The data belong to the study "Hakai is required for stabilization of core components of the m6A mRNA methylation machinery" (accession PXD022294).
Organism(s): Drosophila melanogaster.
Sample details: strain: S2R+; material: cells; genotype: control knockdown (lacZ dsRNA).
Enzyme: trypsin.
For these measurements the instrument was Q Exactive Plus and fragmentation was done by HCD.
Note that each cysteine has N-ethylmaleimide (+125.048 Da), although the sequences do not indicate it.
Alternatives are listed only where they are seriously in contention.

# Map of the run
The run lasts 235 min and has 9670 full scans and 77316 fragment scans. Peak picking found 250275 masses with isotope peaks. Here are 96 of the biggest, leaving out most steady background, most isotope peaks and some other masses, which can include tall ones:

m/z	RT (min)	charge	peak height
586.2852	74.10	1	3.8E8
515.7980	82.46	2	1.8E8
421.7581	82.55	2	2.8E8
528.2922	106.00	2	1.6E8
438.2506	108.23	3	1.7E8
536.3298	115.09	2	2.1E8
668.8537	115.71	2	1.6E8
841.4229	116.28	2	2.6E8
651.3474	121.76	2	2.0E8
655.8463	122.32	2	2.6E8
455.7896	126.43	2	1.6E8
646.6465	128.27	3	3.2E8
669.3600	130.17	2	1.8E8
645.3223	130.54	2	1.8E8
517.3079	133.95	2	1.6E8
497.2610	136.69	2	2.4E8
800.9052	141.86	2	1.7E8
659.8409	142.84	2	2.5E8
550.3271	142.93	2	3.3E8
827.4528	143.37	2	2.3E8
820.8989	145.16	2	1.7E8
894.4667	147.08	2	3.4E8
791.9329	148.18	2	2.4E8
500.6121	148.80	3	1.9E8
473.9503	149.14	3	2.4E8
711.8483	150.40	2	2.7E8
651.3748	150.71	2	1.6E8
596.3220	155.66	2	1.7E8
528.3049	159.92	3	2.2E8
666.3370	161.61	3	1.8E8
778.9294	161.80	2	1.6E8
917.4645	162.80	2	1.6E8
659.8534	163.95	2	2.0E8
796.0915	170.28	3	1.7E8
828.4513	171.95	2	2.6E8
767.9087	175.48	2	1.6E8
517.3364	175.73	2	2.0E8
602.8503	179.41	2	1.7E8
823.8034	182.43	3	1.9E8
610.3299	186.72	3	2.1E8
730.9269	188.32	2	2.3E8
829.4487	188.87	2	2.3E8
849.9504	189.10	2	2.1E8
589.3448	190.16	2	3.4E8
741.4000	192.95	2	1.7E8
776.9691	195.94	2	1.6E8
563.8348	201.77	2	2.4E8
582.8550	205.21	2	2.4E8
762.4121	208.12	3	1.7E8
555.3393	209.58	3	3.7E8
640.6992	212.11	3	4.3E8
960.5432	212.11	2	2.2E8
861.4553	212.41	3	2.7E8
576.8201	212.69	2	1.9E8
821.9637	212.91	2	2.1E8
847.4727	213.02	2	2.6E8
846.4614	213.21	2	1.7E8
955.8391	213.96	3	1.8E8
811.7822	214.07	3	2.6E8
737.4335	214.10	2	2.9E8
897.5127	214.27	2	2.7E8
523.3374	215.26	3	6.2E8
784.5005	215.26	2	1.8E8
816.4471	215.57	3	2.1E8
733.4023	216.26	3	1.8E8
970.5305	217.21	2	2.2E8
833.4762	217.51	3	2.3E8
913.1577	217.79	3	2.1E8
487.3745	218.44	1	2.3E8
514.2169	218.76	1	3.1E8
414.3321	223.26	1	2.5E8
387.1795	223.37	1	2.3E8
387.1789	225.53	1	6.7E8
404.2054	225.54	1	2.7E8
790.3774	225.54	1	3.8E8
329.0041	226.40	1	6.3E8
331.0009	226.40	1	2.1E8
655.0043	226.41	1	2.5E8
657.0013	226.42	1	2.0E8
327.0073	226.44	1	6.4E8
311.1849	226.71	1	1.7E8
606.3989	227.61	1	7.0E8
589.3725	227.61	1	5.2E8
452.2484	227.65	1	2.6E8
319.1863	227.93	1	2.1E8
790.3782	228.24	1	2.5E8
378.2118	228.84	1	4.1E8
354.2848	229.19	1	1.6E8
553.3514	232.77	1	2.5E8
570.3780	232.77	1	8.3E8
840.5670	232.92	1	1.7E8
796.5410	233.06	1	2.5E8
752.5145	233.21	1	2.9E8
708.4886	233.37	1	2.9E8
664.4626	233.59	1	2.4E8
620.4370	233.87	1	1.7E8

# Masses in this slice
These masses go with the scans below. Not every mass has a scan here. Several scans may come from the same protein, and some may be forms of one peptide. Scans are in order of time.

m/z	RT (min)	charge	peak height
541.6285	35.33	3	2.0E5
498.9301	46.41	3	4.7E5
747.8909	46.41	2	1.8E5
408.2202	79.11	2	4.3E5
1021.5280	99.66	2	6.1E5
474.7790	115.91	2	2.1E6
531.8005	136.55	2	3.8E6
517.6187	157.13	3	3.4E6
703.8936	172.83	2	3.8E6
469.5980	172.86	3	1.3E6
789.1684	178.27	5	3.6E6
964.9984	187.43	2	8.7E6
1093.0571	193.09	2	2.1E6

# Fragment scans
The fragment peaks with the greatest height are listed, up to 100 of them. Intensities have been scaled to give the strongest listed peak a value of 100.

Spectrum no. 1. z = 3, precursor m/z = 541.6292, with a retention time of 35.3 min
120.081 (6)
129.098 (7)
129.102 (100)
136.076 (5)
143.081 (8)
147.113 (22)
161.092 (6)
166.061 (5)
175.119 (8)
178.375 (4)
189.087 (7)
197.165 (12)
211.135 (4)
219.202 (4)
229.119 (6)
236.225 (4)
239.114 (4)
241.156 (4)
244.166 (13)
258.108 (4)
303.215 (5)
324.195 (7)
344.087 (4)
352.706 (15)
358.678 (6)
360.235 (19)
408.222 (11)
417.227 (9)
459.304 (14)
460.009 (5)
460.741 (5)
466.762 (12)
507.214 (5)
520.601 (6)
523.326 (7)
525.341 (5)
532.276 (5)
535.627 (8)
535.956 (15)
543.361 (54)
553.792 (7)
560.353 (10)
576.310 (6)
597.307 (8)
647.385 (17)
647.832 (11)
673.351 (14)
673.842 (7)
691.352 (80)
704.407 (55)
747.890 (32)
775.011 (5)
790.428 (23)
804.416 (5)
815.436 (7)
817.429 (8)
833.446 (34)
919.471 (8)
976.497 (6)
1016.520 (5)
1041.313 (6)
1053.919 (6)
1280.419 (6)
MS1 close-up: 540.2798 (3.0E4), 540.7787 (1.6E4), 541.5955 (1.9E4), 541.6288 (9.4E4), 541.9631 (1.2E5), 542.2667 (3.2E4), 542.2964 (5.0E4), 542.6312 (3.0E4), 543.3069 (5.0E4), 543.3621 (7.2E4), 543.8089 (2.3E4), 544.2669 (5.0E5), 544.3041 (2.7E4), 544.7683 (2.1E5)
Peak assignments: {"y1 +K": 147.113, "y2 +R": 303.215, "y3 +G": 360.235, "y4 +V": 459.304, "y5 +T": 560.353, "y6 +S": 647.385, "y6(2+)": 324.195, "y7 +G": 704.407, "y7(2+)": 352.706, "y8 +E": 833.446, "y8(2+)": 417.227, "y9(2+) +V": 466.762, "y11(2+) +SS": 553.792, "y12(2+) +S": 597.307, "y13(2+) +T": 647.832, "y15(2+) +IS": 747.890, "b8": 790.428, "b9 +E": 919.471, "b10 +G": 976.497, "y1-H2O": 129.102, "y8-H2O": 815.436, "y8-H2O(2+)": 408.222, "b7-H2O": 673.351, "precursor-H2O(3+)": 535.627, "precursor-NH3(3+)": 535.956, "internal ST-CO": 161.092, "internal ST": 189.087, "internal VE": 229.119}
Peptide matches:
  KISTSSSVEGSTVGRK - 99%

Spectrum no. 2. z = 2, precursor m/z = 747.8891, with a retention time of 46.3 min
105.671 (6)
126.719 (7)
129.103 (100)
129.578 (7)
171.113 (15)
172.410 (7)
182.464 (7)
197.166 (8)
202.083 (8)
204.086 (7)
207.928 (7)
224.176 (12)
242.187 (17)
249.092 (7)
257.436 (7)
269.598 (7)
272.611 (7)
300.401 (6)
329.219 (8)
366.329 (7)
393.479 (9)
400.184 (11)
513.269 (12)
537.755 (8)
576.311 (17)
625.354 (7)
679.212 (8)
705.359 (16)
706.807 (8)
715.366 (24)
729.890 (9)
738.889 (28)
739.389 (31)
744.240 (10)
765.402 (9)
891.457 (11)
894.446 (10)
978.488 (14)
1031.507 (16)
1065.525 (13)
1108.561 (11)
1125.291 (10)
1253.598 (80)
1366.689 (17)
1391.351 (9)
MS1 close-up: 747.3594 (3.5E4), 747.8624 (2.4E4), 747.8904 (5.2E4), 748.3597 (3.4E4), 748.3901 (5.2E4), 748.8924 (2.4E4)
Peak assignments: {"y6": 576.311, "y7 +E": 705.359, "y9 +SV": 891.457, "y10 +S": 978.488, "y11 +S": 1065.525, "y13 +ST": 1253.598, "y14 +I": 1366.689, "b2 +KI": 242.187, "b3 +S": 329.219, "b2-H2O": 224.176, "precursor-H2O(2+)": 738.889, "precursor-H2O(2+)+i": 739.389}
Peptide matches:
  KISTSSSVEGSTVGR - 99%

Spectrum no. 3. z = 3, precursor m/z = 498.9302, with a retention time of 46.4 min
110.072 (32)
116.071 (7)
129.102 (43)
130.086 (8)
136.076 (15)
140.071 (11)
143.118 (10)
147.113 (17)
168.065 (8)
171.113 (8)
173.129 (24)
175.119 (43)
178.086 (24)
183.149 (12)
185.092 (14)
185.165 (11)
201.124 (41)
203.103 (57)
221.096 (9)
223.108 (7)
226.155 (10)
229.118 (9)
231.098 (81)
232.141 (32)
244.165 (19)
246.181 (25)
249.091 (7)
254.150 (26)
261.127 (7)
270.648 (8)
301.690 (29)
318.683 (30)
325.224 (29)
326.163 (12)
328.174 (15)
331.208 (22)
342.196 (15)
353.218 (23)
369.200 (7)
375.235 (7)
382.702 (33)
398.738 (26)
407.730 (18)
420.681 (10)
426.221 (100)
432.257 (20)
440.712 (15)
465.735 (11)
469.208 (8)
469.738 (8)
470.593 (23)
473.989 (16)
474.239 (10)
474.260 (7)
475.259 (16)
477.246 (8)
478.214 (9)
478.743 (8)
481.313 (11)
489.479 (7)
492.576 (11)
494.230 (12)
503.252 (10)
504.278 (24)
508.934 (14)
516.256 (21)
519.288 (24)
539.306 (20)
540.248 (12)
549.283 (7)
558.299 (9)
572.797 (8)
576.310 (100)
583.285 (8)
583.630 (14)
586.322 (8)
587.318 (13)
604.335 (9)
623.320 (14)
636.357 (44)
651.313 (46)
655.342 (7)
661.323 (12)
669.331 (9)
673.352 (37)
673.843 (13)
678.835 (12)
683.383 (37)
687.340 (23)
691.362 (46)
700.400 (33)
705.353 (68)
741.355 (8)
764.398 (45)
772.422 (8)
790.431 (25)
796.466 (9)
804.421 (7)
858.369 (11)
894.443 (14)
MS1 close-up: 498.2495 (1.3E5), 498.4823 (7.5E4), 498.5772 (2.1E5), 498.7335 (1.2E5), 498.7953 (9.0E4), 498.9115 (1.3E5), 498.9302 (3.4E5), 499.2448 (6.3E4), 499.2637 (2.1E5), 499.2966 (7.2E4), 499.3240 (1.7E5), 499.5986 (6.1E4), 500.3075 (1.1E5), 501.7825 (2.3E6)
Compared with scan 1, the neutral mass is about 128.10 Da lighter. Recurring here: scan 1's b8. Moved by the same mass: that scan's y2 to 175.119 (y1 here), y3 to 232.141 (y2 here), y4 to 331.208 (y3 here), y5 to 432.257 (y4 here), y6 to 519.288 (y5 here).
Peak assignments: {"y1 +R": 175.119, "y2 +G": 232.141, "y3 +V": 331.208, "y4 +T": 432.257, "y5 +S": 519.288, "y6 +G": 576.310, "y7 +E": 705.353, "y8 +V": 804.421, "b6": 604.335, "b7 +S": 691.362, "b8 +V": 790.431, "y6-H2O": 558.299, "y7-H2O": 687.340, "b6-H2O": 586.322, "b7-H2O": 673.352, "b8-H2O": 772.422, "b13-H2O(2+)": 623.320}
Peptide matches:
  KISTSSSVEGSTVGR - 99%
Probable co-eluting peptide: TEIM(+15.99)ETVR, charge 2, m/z 497.75; its peaks: b2 231.098, y3 375.235, y4 504.278, y5 651.313, y6 764.398

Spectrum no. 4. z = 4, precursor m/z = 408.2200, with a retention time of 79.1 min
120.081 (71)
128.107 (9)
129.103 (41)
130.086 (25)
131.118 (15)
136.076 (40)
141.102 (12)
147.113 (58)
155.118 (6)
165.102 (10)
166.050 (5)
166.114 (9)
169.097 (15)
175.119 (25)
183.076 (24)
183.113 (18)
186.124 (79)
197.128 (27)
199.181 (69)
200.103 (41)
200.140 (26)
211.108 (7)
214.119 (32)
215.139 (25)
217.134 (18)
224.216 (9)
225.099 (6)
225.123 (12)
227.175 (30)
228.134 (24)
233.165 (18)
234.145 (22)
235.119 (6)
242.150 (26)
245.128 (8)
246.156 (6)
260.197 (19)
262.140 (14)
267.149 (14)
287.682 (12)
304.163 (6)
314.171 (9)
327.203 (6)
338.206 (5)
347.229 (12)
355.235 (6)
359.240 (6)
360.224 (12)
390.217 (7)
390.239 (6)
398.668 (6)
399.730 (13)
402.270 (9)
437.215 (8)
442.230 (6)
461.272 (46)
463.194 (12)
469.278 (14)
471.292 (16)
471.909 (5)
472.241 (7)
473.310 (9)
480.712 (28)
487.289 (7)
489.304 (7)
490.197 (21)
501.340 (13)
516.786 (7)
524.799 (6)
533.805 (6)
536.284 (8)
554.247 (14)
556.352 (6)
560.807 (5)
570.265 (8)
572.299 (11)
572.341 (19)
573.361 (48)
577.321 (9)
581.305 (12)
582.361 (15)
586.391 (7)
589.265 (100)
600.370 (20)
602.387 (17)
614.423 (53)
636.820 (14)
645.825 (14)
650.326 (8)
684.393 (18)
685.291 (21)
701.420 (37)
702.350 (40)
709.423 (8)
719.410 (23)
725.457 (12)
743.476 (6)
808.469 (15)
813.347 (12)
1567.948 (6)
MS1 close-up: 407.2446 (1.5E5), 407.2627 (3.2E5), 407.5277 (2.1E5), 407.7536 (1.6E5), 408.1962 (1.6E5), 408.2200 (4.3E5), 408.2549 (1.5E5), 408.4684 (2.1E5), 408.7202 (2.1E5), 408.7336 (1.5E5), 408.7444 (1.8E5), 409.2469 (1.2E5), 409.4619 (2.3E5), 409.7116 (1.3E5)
Peak assignments: none
Peptide matches: unassigned

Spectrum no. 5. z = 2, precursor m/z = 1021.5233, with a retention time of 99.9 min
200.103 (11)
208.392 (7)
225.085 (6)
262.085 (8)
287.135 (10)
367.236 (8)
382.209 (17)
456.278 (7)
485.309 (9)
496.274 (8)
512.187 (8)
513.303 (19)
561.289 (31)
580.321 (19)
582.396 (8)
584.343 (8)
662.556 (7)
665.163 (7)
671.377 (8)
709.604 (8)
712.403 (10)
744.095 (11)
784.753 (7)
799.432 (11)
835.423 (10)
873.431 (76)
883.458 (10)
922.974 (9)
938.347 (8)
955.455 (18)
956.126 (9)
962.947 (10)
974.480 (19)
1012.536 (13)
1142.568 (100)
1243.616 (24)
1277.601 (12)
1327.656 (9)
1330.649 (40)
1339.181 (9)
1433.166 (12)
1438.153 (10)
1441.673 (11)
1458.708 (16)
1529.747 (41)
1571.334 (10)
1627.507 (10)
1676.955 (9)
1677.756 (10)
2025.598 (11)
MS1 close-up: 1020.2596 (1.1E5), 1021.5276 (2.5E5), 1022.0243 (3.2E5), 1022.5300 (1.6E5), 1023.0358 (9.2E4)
Peak assignments: {"y5": 561.289, "y8 +PQS": 873.431, "y9 +T": 974.480, "y11 +PA": 1142.568, "y12 +T": 1243.616, "y13 +S": 1330.649, "y14 +Q": 1458.708, "y15 +A": 1529.747, "b2 +AQ": 200.103, "b3 +S": 287.135, "b5 +LL": 513.303, "b6 +A": 584.343, "b7 +Q": 712.403, "b8 +S": 799.432, "y14-NH3": 1441.673, "b4-H2O": 382.209, "b5-NH3": 496.274, "b9-NH3": 883.458, "a5": 485.309}
Peptide matches:
  AQSLLAQSTPATPQSPESTK - 99%

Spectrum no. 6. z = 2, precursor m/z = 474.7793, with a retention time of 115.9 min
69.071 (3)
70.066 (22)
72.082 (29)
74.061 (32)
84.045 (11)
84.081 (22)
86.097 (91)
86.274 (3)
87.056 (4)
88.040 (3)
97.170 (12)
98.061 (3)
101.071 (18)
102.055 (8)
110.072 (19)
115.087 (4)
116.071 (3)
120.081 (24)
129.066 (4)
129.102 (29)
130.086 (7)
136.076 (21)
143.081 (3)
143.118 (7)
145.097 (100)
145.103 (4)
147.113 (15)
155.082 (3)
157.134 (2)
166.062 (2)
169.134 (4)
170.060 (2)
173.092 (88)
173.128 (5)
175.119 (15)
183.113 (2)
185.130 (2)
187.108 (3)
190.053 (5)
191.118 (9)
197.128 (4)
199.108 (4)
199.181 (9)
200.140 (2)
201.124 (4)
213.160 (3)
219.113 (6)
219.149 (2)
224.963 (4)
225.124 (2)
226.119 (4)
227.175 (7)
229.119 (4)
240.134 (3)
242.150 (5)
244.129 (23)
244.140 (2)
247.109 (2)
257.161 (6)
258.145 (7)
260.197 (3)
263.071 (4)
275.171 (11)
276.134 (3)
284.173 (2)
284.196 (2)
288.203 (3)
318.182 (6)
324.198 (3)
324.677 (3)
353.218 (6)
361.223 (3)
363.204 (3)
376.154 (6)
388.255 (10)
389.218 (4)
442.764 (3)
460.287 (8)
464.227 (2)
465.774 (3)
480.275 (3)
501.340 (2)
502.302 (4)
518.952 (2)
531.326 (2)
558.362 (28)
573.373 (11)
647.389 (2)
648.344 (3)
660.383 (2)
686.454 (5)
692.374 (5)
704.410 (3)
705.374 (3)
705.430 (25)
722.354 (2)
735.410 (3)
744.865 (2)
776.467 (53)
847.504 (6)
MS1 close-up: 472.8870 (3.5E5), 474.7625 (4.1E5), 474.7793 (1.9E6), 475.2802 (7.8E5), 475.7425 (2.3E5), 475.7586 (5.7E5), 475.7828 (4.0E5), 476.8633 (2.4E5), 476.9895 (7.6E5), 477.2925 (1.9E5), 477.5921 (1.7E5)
Peak assignments: {"y1 +K": 147.113, "y2 +Q": 275.171, "y3 +L": 388.255, "y4 +L": 501.340, "y5 +G": 558.362, "y6 +F": 705.430, "y6(2+)": 353.218, "y7 +A": 776.467, "y8 +A": 847.504, "b2 +TA": 173.092, "b3 +A": 244.129, "y1-H2O": 129.102, "y1-NH3": 130.086, "y2-H2O": 257.161, "y2-NH3": 258.145, "b2-H2O": 155.082, "b3-H2O": 226.119, "a1": 74.061, "a2": 145.097, "precursor-H2O(2+)": 465.774, "internal AA-CO": 115.087, "internal AA": 143.081, "internal AF-CO": 191.118, "internal LL-CO": 199.181, "internal AF": 219.113, "internal LL": 227.175, "internal LQ": 242.150, "internal AFG": 276.134, "internal GLL": 284.196, "internal FGL": 318.182, "internal AFGL": 389.218, "immonium Q-NH3": 84.045, "immonium K-NH3": 84.081, "immonium L/I": 86.097, "immonium Q": 101.071, "immonium F": 120.081}
Peptide matches:
  TAAFGLLQK - 99%

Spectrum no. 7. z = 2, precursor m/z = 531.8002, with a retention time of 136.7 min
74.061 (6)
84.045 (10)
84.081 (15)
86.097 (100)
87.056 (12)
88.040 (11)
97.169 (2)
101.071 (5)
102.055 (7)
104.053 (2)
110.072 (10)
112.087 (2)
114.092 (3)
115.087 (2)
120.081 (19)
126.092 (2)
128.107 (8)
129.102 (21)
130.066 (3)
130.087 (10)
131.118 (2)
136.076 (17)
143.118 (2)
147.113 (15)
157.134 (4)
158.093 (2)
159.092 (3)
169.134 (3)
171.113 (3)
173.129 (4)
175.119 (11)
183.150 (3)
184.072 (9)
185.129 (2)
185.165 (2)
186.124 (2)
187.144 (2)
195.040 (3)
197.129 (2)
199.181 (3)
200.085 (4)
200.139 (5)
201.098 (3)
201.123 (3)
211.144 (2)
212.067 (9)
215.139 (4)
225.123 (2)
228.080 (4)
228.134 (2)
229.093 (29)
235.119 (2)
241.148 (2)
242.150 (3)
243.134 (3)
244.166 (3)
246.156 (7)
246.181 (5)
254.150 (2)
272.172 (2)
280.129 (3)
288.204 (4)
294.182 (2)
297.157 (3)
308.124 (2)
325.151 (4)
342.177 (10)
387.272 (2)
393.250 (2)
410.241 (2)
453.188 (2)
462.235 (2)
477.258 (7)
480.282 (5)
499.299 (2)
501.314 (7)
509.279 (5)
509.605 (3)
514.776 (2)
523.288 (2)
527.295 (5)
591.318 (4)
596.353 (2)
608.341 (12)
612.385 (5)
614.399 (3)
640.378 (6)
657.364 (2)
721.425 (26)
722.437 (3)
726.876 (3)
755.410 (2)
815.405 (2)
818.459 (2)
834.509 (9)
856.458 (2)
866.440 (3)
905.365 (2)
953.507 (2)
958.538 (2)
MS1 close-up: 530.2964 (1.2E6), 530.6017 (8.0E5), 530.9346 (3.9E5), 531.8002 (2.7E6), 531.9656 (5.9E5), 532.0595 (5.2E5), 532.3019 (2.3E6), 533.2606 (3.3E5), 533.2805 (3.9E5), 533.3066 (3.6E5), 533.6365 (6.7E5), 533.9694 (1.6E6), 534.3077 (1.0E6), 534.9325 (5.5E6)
Peak assignments: {"y1 +K": 147.113, "y2 +V": 246.181, "y3 +F": 393.250, "y4 +S": 480.282, "y5 +Q": 608.341, "y6 +I": 721.425, "y7 +I": 834.509, "b2 +NN": 229.093, "b3 +I": 342.177, "y1-H2O": 129.102, "y1-NH3": 130.087, "y5-NH3": 591.318, "b2-NH3": 212.067, "b3-NH3": 325.151, "a1": 87.056, "a2": 201.098, "precursor-NH3(2+)": 523.288, "internal NI-CO": 200.139, "internal NI": 228.134, "internal IQ": 242.150, "internal QSFV": 462.235, "immonium Q-NH3": 84.045, "immonium K-NH3": 84.081, "immonium L/I": 86.097, "immonium Q": 101.071, "immonium F": 120.081}
Peptide matches:
  NNIIQSFVK - 99%

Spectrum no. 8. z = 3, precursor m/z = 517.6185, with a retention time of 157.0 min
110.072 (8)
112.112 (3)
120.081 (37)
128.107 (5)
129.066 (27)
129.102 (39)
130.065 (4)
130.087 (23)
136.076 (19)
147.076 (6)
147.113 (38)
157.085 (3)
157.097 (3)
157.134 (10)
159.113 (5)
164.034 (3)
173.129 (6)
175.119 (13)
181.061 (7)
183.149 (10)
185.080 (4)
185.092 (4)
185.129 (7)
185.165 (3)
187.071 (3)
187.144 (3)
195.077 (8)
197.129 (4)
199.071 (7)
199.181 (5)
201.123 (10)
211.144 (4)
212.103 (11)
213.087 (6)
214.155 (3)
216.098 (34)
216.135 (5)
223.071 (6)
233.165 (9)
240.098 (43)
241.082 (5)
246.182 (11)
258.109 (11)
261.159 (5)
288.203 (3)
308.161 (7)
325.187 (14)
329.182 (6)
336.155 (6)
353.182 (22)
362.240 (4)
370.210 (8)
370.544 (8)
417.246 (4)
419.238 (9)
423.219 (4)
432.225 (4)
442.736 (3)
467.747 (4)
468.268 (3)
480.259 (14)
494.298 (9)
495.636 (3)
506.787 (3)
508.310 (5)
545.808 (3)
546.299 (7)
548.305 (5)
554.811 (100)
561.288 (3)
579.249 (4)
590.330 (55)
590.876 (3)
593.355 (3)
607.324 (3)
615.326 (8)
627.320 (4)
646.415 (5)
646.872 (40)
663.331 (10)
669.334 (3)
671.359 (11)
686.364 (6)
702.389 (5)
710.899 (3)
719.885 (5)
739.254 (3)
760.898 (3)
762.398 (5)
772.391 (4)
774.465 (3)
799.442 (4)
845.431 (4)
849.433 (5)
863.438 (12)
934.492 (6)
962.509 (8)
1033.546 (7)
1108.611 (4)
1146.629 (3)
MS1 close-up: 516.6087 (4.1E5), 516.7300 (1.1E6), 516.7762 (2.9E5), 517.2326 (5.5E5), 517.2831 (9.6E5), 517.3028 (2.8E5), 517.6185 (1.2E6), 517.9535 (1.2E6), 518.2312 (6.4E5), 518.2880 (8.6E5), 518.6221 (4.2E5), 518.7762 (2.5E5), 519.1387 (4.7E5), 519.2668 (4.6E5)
Peak assignments: {"y1 +K": 147.113, "y2 +V": 246.182, "y4 +FT": 494.298, "y9": 1108.611, "y9(2+)": 554.811, "y10(2+) +A": 590.330, "y11(2+) +I": 646.872, "y12(2+) +Q": 710.899, "b2 +EQ": 258.109, "y1-H2O": 129.102, "y1-NH3": 130.087, "y9-H2O(2+)": 545.808, "y9-NH3(2+)": 546.299, "y12-NH3(2+)": 702.389, "b2-H2O": 240.098, "b2-NH3": 241.082, "b3-H2O": 353.182, "internal IA-CO": 157.134, "internal TV-CO": 173.129, "internal IA": 185.129, "internal TV": 201.123, "internal PFRVD": 615.326, "internal PFRVDF": 762.398, "immonium F": 120.081}
Peptide matches:
  EQIAPFRVDFTVK at M+1 - 99%

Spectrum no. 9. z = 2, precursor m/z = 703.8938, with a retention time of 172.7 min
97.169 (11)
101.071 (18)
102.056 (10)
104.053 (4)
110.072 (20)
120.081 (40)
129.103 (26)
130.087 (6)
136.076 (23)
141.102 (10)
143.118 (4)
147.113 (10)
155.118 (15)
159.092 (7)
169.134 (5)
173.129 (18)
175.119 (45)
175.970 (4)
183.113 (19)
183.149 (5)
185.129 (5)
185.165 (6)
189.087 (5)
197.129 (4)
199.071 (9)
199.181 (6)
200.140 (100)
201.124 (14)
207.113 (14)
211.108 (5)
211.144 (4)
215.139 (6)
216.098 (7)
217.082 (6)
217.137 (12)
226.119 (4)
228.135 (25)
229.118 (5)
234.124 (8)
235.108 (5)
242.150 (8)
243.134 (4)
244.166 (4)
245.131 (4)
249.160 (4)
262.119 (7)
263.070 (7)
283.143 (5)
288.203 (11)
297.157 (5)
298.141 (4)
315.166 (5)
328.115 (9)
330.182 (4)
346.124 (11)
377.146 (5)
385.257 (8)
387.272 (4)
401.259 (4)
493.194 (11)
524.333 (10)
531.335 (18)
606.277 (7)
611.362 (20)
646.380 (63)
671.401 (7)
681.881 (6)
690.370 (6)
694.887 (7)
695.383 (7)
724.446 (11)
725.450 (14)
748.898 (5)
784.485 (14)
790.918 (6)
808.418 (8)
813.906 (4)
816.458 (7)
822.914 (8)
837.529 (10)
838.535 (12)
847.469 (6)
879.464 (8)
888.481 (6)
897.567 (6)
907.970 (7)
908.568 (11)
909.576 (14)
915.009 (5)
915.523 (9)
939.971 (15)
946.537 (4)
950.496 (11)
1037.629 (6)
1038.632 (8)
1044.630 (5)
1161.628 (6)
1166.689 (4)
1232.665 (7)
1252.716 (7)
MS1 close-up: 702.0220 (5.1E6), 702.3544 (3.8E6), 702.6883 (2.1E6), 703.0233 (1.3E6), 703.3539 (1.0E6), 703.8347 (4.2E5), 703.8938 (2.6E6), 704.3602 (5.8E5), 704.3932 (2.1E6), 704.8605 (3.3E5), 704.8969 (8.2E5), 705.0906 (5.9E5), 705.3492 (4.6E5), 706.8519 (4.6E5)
Peak assignments: {"y1 +R": 175.119, "y2 +I": 288.203, "y3 +P": 385.257, "y6(2+) +IFR": 401.259, "y8(2+) +FI": 531.335, "y10(2+) +TE": 646.380, "b2 +DT": 217.082, "b3 +E": 346.124, "b4 +F": 493.194, "b5 +I": 606.277, "b10": 1232.665, "y4-NH3": 524.333, "y5-NH3": 671.401, "y6-NH3": 784.485, "y7-NH3": 897.567, "y8-NH3": 1044.630, "b2-H2O": 199.071, "b3-H2O": 328.115, "a2": 189.087, "precursor-H2O(2+)": 694.887, "precursor-NH3(2+)": 695.383, "immonium E": 102.056, "immonium F": 120.081}
Peptide matches:
  DTEFIIFRPIR - 99%

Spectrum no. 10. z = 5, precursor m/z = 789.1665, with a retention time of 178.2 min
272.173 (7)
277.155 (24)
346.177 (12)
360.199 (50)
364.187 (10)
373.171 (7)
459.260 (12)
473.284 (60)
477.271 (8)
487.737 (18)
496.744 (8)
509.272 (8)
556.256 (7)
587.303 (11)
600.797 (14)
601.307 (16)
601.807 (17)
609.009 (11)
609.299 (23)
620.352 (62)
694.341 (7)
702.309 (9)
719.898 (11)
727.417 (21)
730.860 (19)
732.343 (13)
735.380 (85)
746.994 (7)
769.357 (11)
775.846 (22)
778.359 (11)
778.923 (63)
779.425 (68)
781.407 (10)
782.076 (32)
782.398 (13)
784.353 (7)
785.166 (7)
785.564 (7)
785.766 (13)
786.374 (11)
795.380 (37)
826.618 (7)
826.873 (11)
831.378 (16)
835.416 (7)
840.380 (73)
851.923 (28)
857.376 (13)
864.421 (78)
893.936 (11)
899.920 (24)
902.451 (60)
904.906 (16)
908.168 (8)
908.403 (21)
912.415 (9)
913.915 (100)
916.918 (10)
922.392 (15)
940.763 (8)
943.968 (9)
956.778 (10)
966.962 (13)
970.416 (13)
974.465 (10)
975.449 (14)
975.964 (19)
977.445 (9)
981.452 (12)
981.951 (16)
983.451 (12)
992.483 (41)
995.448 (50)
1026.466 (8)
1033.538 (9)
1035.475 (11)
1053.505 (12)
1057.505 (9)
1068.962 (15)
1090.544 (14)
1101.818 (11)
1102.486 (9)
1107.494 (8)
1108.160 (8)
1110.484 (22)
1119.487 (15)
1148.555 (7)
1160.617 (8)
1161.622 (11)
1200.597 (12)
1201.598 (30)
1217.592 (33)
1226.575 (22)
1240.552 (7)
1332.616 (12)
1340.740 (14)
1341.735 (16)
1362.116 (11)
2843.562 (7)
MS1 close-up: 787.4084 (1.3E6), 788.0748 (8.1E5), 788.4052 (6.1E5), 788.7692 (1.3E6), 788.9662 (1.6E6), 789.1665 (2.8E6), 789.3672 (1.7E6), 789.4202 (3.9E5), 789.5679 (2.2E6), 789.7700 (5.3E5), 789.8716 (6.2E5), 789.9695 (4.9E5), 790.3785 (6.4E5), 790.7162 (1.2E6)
Peak assignments: none
Peptide matches: none found
A peptide near this m/z would explain some peaks: LYSIIHPEEHDESEFYM(+15.99)TLEKDPQQEDFLQGR, charge 5, m/z 788.77; its peaks: b2 277.155, y3 360.199, b3 364.187, y4 473.284, b4 477.271, y5 620.352, b6 727.417, y6 735.380, y7 864.421, y8 992.483, y10 1217.592, y11 1332.616

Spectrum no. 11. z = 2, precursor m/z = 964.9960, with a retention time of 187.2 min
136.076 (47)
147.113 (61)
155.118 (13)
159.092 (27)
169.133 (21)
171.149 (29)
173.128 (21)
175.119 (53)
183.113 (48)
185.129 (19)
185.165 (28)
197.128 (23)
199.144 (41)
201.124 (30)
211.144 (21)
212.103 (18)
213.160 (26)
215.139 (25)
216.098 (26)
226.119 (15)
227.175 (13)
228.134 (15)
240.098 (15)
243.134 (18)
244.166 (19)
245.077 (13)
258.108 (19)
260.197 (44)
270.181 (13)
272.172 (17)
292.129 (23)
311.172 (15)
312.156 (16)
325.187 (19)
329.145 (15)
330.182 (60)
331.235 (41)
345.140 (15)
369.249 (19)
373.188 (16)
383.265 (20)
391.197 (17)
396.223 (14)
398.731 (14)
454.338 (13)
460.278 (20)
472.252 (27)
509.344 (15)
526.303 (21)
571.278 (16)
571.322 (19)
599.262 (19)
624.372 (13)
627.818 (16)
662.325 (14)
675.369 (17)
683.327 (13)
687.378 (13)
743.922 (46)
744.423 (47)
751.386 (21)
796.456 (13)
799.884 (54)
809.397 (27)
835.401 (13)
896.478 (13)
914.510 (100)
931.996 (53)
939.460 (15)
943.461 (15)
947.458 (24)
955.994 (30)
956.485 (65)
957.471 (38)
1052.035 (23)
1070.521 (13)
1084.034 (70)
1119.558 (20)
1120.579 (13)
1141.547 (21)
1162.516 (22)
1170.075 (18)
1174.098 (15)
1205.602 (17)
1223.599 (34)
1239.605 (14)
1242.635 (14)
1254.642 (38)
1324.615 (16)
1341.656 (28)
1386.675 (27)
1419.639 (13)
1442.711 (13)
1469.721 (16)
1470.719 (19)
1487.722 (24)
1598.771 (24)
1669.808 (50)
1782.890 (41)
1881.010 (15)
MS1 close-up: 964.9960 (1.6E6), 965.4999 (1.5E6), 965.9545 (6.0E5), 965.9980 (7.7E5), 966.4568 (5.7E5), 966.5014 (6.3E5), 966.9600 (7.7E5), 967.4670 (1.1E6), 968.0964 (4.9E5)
Peak assignments: {"y1 +K": 147.113, "y2 +L": 260.197, "y3 +A": 331.235, "y4 +E": 460.278, "y6 +SQ": 675.369, "y13(2+)": 743.922, "b4": 599.262, "b6 +PI": 809.397, "b9 +FQG": 1141.547, "b9(2+)": 571.278, "b10 +L": 1254.642, "b10(2+)": 627.818, "b11 +S": 1341.656, "b12 +Q": 1469.721, "b13 +E": 1598.771, "b13(2+)": 799.884, "b14 +A": 1669.808, "b14(2+)": 835.401, "b15 +L": 1782.890, "b11-H2O(2+)": 662.325, "precursor-H2O(2+)": 955.994, "precursor-NH3(2+)": 956.485, "internal QEA": 329.145, "internal SQE": 345.140, "y13(2+)+i": 744.423, "b12+i": 1470.719}
Peptide matches:
  CVDRPIFQGLSQEALK - 99%

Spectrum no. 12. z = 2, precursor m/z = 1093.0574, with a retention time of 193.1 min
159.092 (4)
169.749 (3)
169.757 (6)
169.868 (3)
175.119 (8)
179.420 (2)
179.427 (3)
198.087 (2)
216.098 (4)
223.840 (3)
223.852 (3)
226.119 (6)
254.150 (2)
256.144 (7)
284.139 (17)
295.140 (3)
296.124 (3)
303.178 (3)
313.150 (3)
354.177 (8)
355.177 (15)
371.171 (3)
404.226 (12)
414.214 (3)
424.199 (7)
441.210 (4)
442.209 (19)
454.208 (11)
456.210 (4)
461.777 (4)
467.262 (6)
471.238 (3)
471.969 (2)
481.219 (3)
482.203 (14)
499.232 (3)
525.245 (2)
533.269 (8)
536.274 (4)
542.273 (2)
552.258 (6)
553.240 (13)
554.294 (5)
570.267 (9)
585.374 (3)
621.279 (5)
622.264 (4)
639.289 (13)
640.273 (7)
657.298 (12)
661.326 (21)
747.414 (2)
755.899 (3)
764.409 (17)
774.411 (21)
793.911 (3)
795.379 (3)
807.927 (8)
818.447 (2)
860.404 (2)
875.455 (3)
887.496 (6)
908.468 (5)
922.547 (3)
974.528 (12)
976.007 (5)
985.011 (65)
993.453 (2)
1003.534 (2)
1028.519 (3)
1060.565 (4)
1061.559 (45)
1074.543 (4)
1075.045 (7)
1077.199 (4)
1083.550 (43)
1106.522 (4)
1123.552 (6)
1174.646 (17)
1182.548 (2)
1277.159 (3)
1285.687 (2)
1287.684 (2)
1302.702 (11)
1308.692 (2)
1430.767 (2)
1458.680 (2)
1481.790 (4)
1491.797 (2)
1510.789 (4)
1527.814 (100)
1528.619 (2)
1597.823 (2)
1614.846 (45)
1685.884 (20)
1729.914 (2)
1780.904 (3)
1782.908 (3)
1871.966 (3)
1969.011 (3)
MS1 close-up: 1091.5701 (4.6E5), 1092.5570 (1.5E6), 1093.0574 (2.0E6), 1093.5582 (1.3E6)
Peak assignments: {"y1 +R": 175.119, "y2 +Q": 303.178, "y3 +T": 404.226, "y4 +E": 533.269, "y5 +Q": 661.326, "y6 +I": 774.411, "y7 +I": 887.496, "y8 +S": 974.528, "y9 +S": 1061.559, "y10 +I": 1174.646, "y11 +Q": 1302.702, "y12 +Q": 1430.767, "y13 +P": 1527.814, "y13(2+)": 764.409, "y14 +S": 1614.846, "y14(2+)": 807.927, "y15 +A": 1685.884, "y16 +W": 1871.966, "y17 +P": 1969.011, "y17(2+)": 985.011, "y18(2+) +S": 1028.519, "b2 +QS": 216.098, "b3 +P": 313.150, "b4 +W": 499.232, "b5 +A": 570.267, "b6 +S": 657.298, "b10": 1123.552, "y11-NH3": 1285.687, "y13-NH3": 1510.789, "y13-NH3(2+)": 755.899, "y14-NH3": 1597.823, "y17-H2O(2+)": 976.007, "b2-H2O": 198.087, "b3-H2O": 295.140, "b3-NH3": 296.124, "b4-H2O": 481.219, "b4-NH3": 482.203, "b5-H2O": 552.258, "b5-NH3": 553.240, "b6-H2O": 639.289, "b6-NH3": 640.273, "b10-NH3": 1106.522, "a4": 471.238, "a5": 542.273, "precursor-H2O(2+)": 1083.550, "internal PQ": 226.119, "internal PW-CO": 256.144, "internal PW": 284.139, "internal PQQ": 354.177, "internal PWA": 355.177, "internal SPW": 371.171, "internal SPQQ": 441.210, "internal SPWA": 442.209, "internal PQQI": 467.262, "internal PQQIS": 554.294, "immonium W": 159.092}
Peptide matches:
  QSPWASPQQISSIIQETQR at M+1 - 99%

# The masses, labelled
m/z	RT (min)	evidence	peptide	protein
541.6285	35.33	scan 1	KISTSSSVEGSTVGRK	Cog3
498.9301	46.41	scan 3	KISTSSSVEGSTVGR	Cog3
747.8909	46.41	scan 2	KISTSSSVEGSTVGR	Cog3
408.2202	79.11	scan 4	unknown	-
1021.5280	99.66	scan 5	AQSLLAQSTPATPQSPESTK	Cog3
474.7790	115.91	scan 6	TAAFGLLQK	Cog3
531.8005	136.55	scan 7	NNIIQSFVK	Cog3
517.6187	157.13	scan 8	EQIAPFRVDFTVK at M+1	Cog3
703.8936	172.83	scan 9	DTEFIIFRPIR	Cog3
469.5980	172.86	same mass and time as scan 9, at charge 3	DTEFIIFRPIR	Cog3
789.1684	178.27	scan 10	unknown	-
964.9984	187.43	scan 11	CVDRPIFQGLSQEALK	Cog3
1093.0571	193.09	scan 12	QSPWASPQQISSIIQETQR at M+1	Cog3

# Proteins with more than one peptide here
- Scans 1, 2, 3, 5, 6, 7, 8, 9, 11 and 12: 9 peptides of Conserved oligomeric Golgi complex subunit 3 (Cog3, Q961G1). These scans cover residues 559-574, 609-621, 632-640, 705-724, 731-749, 770-789 and 839-854 of its 905 residues.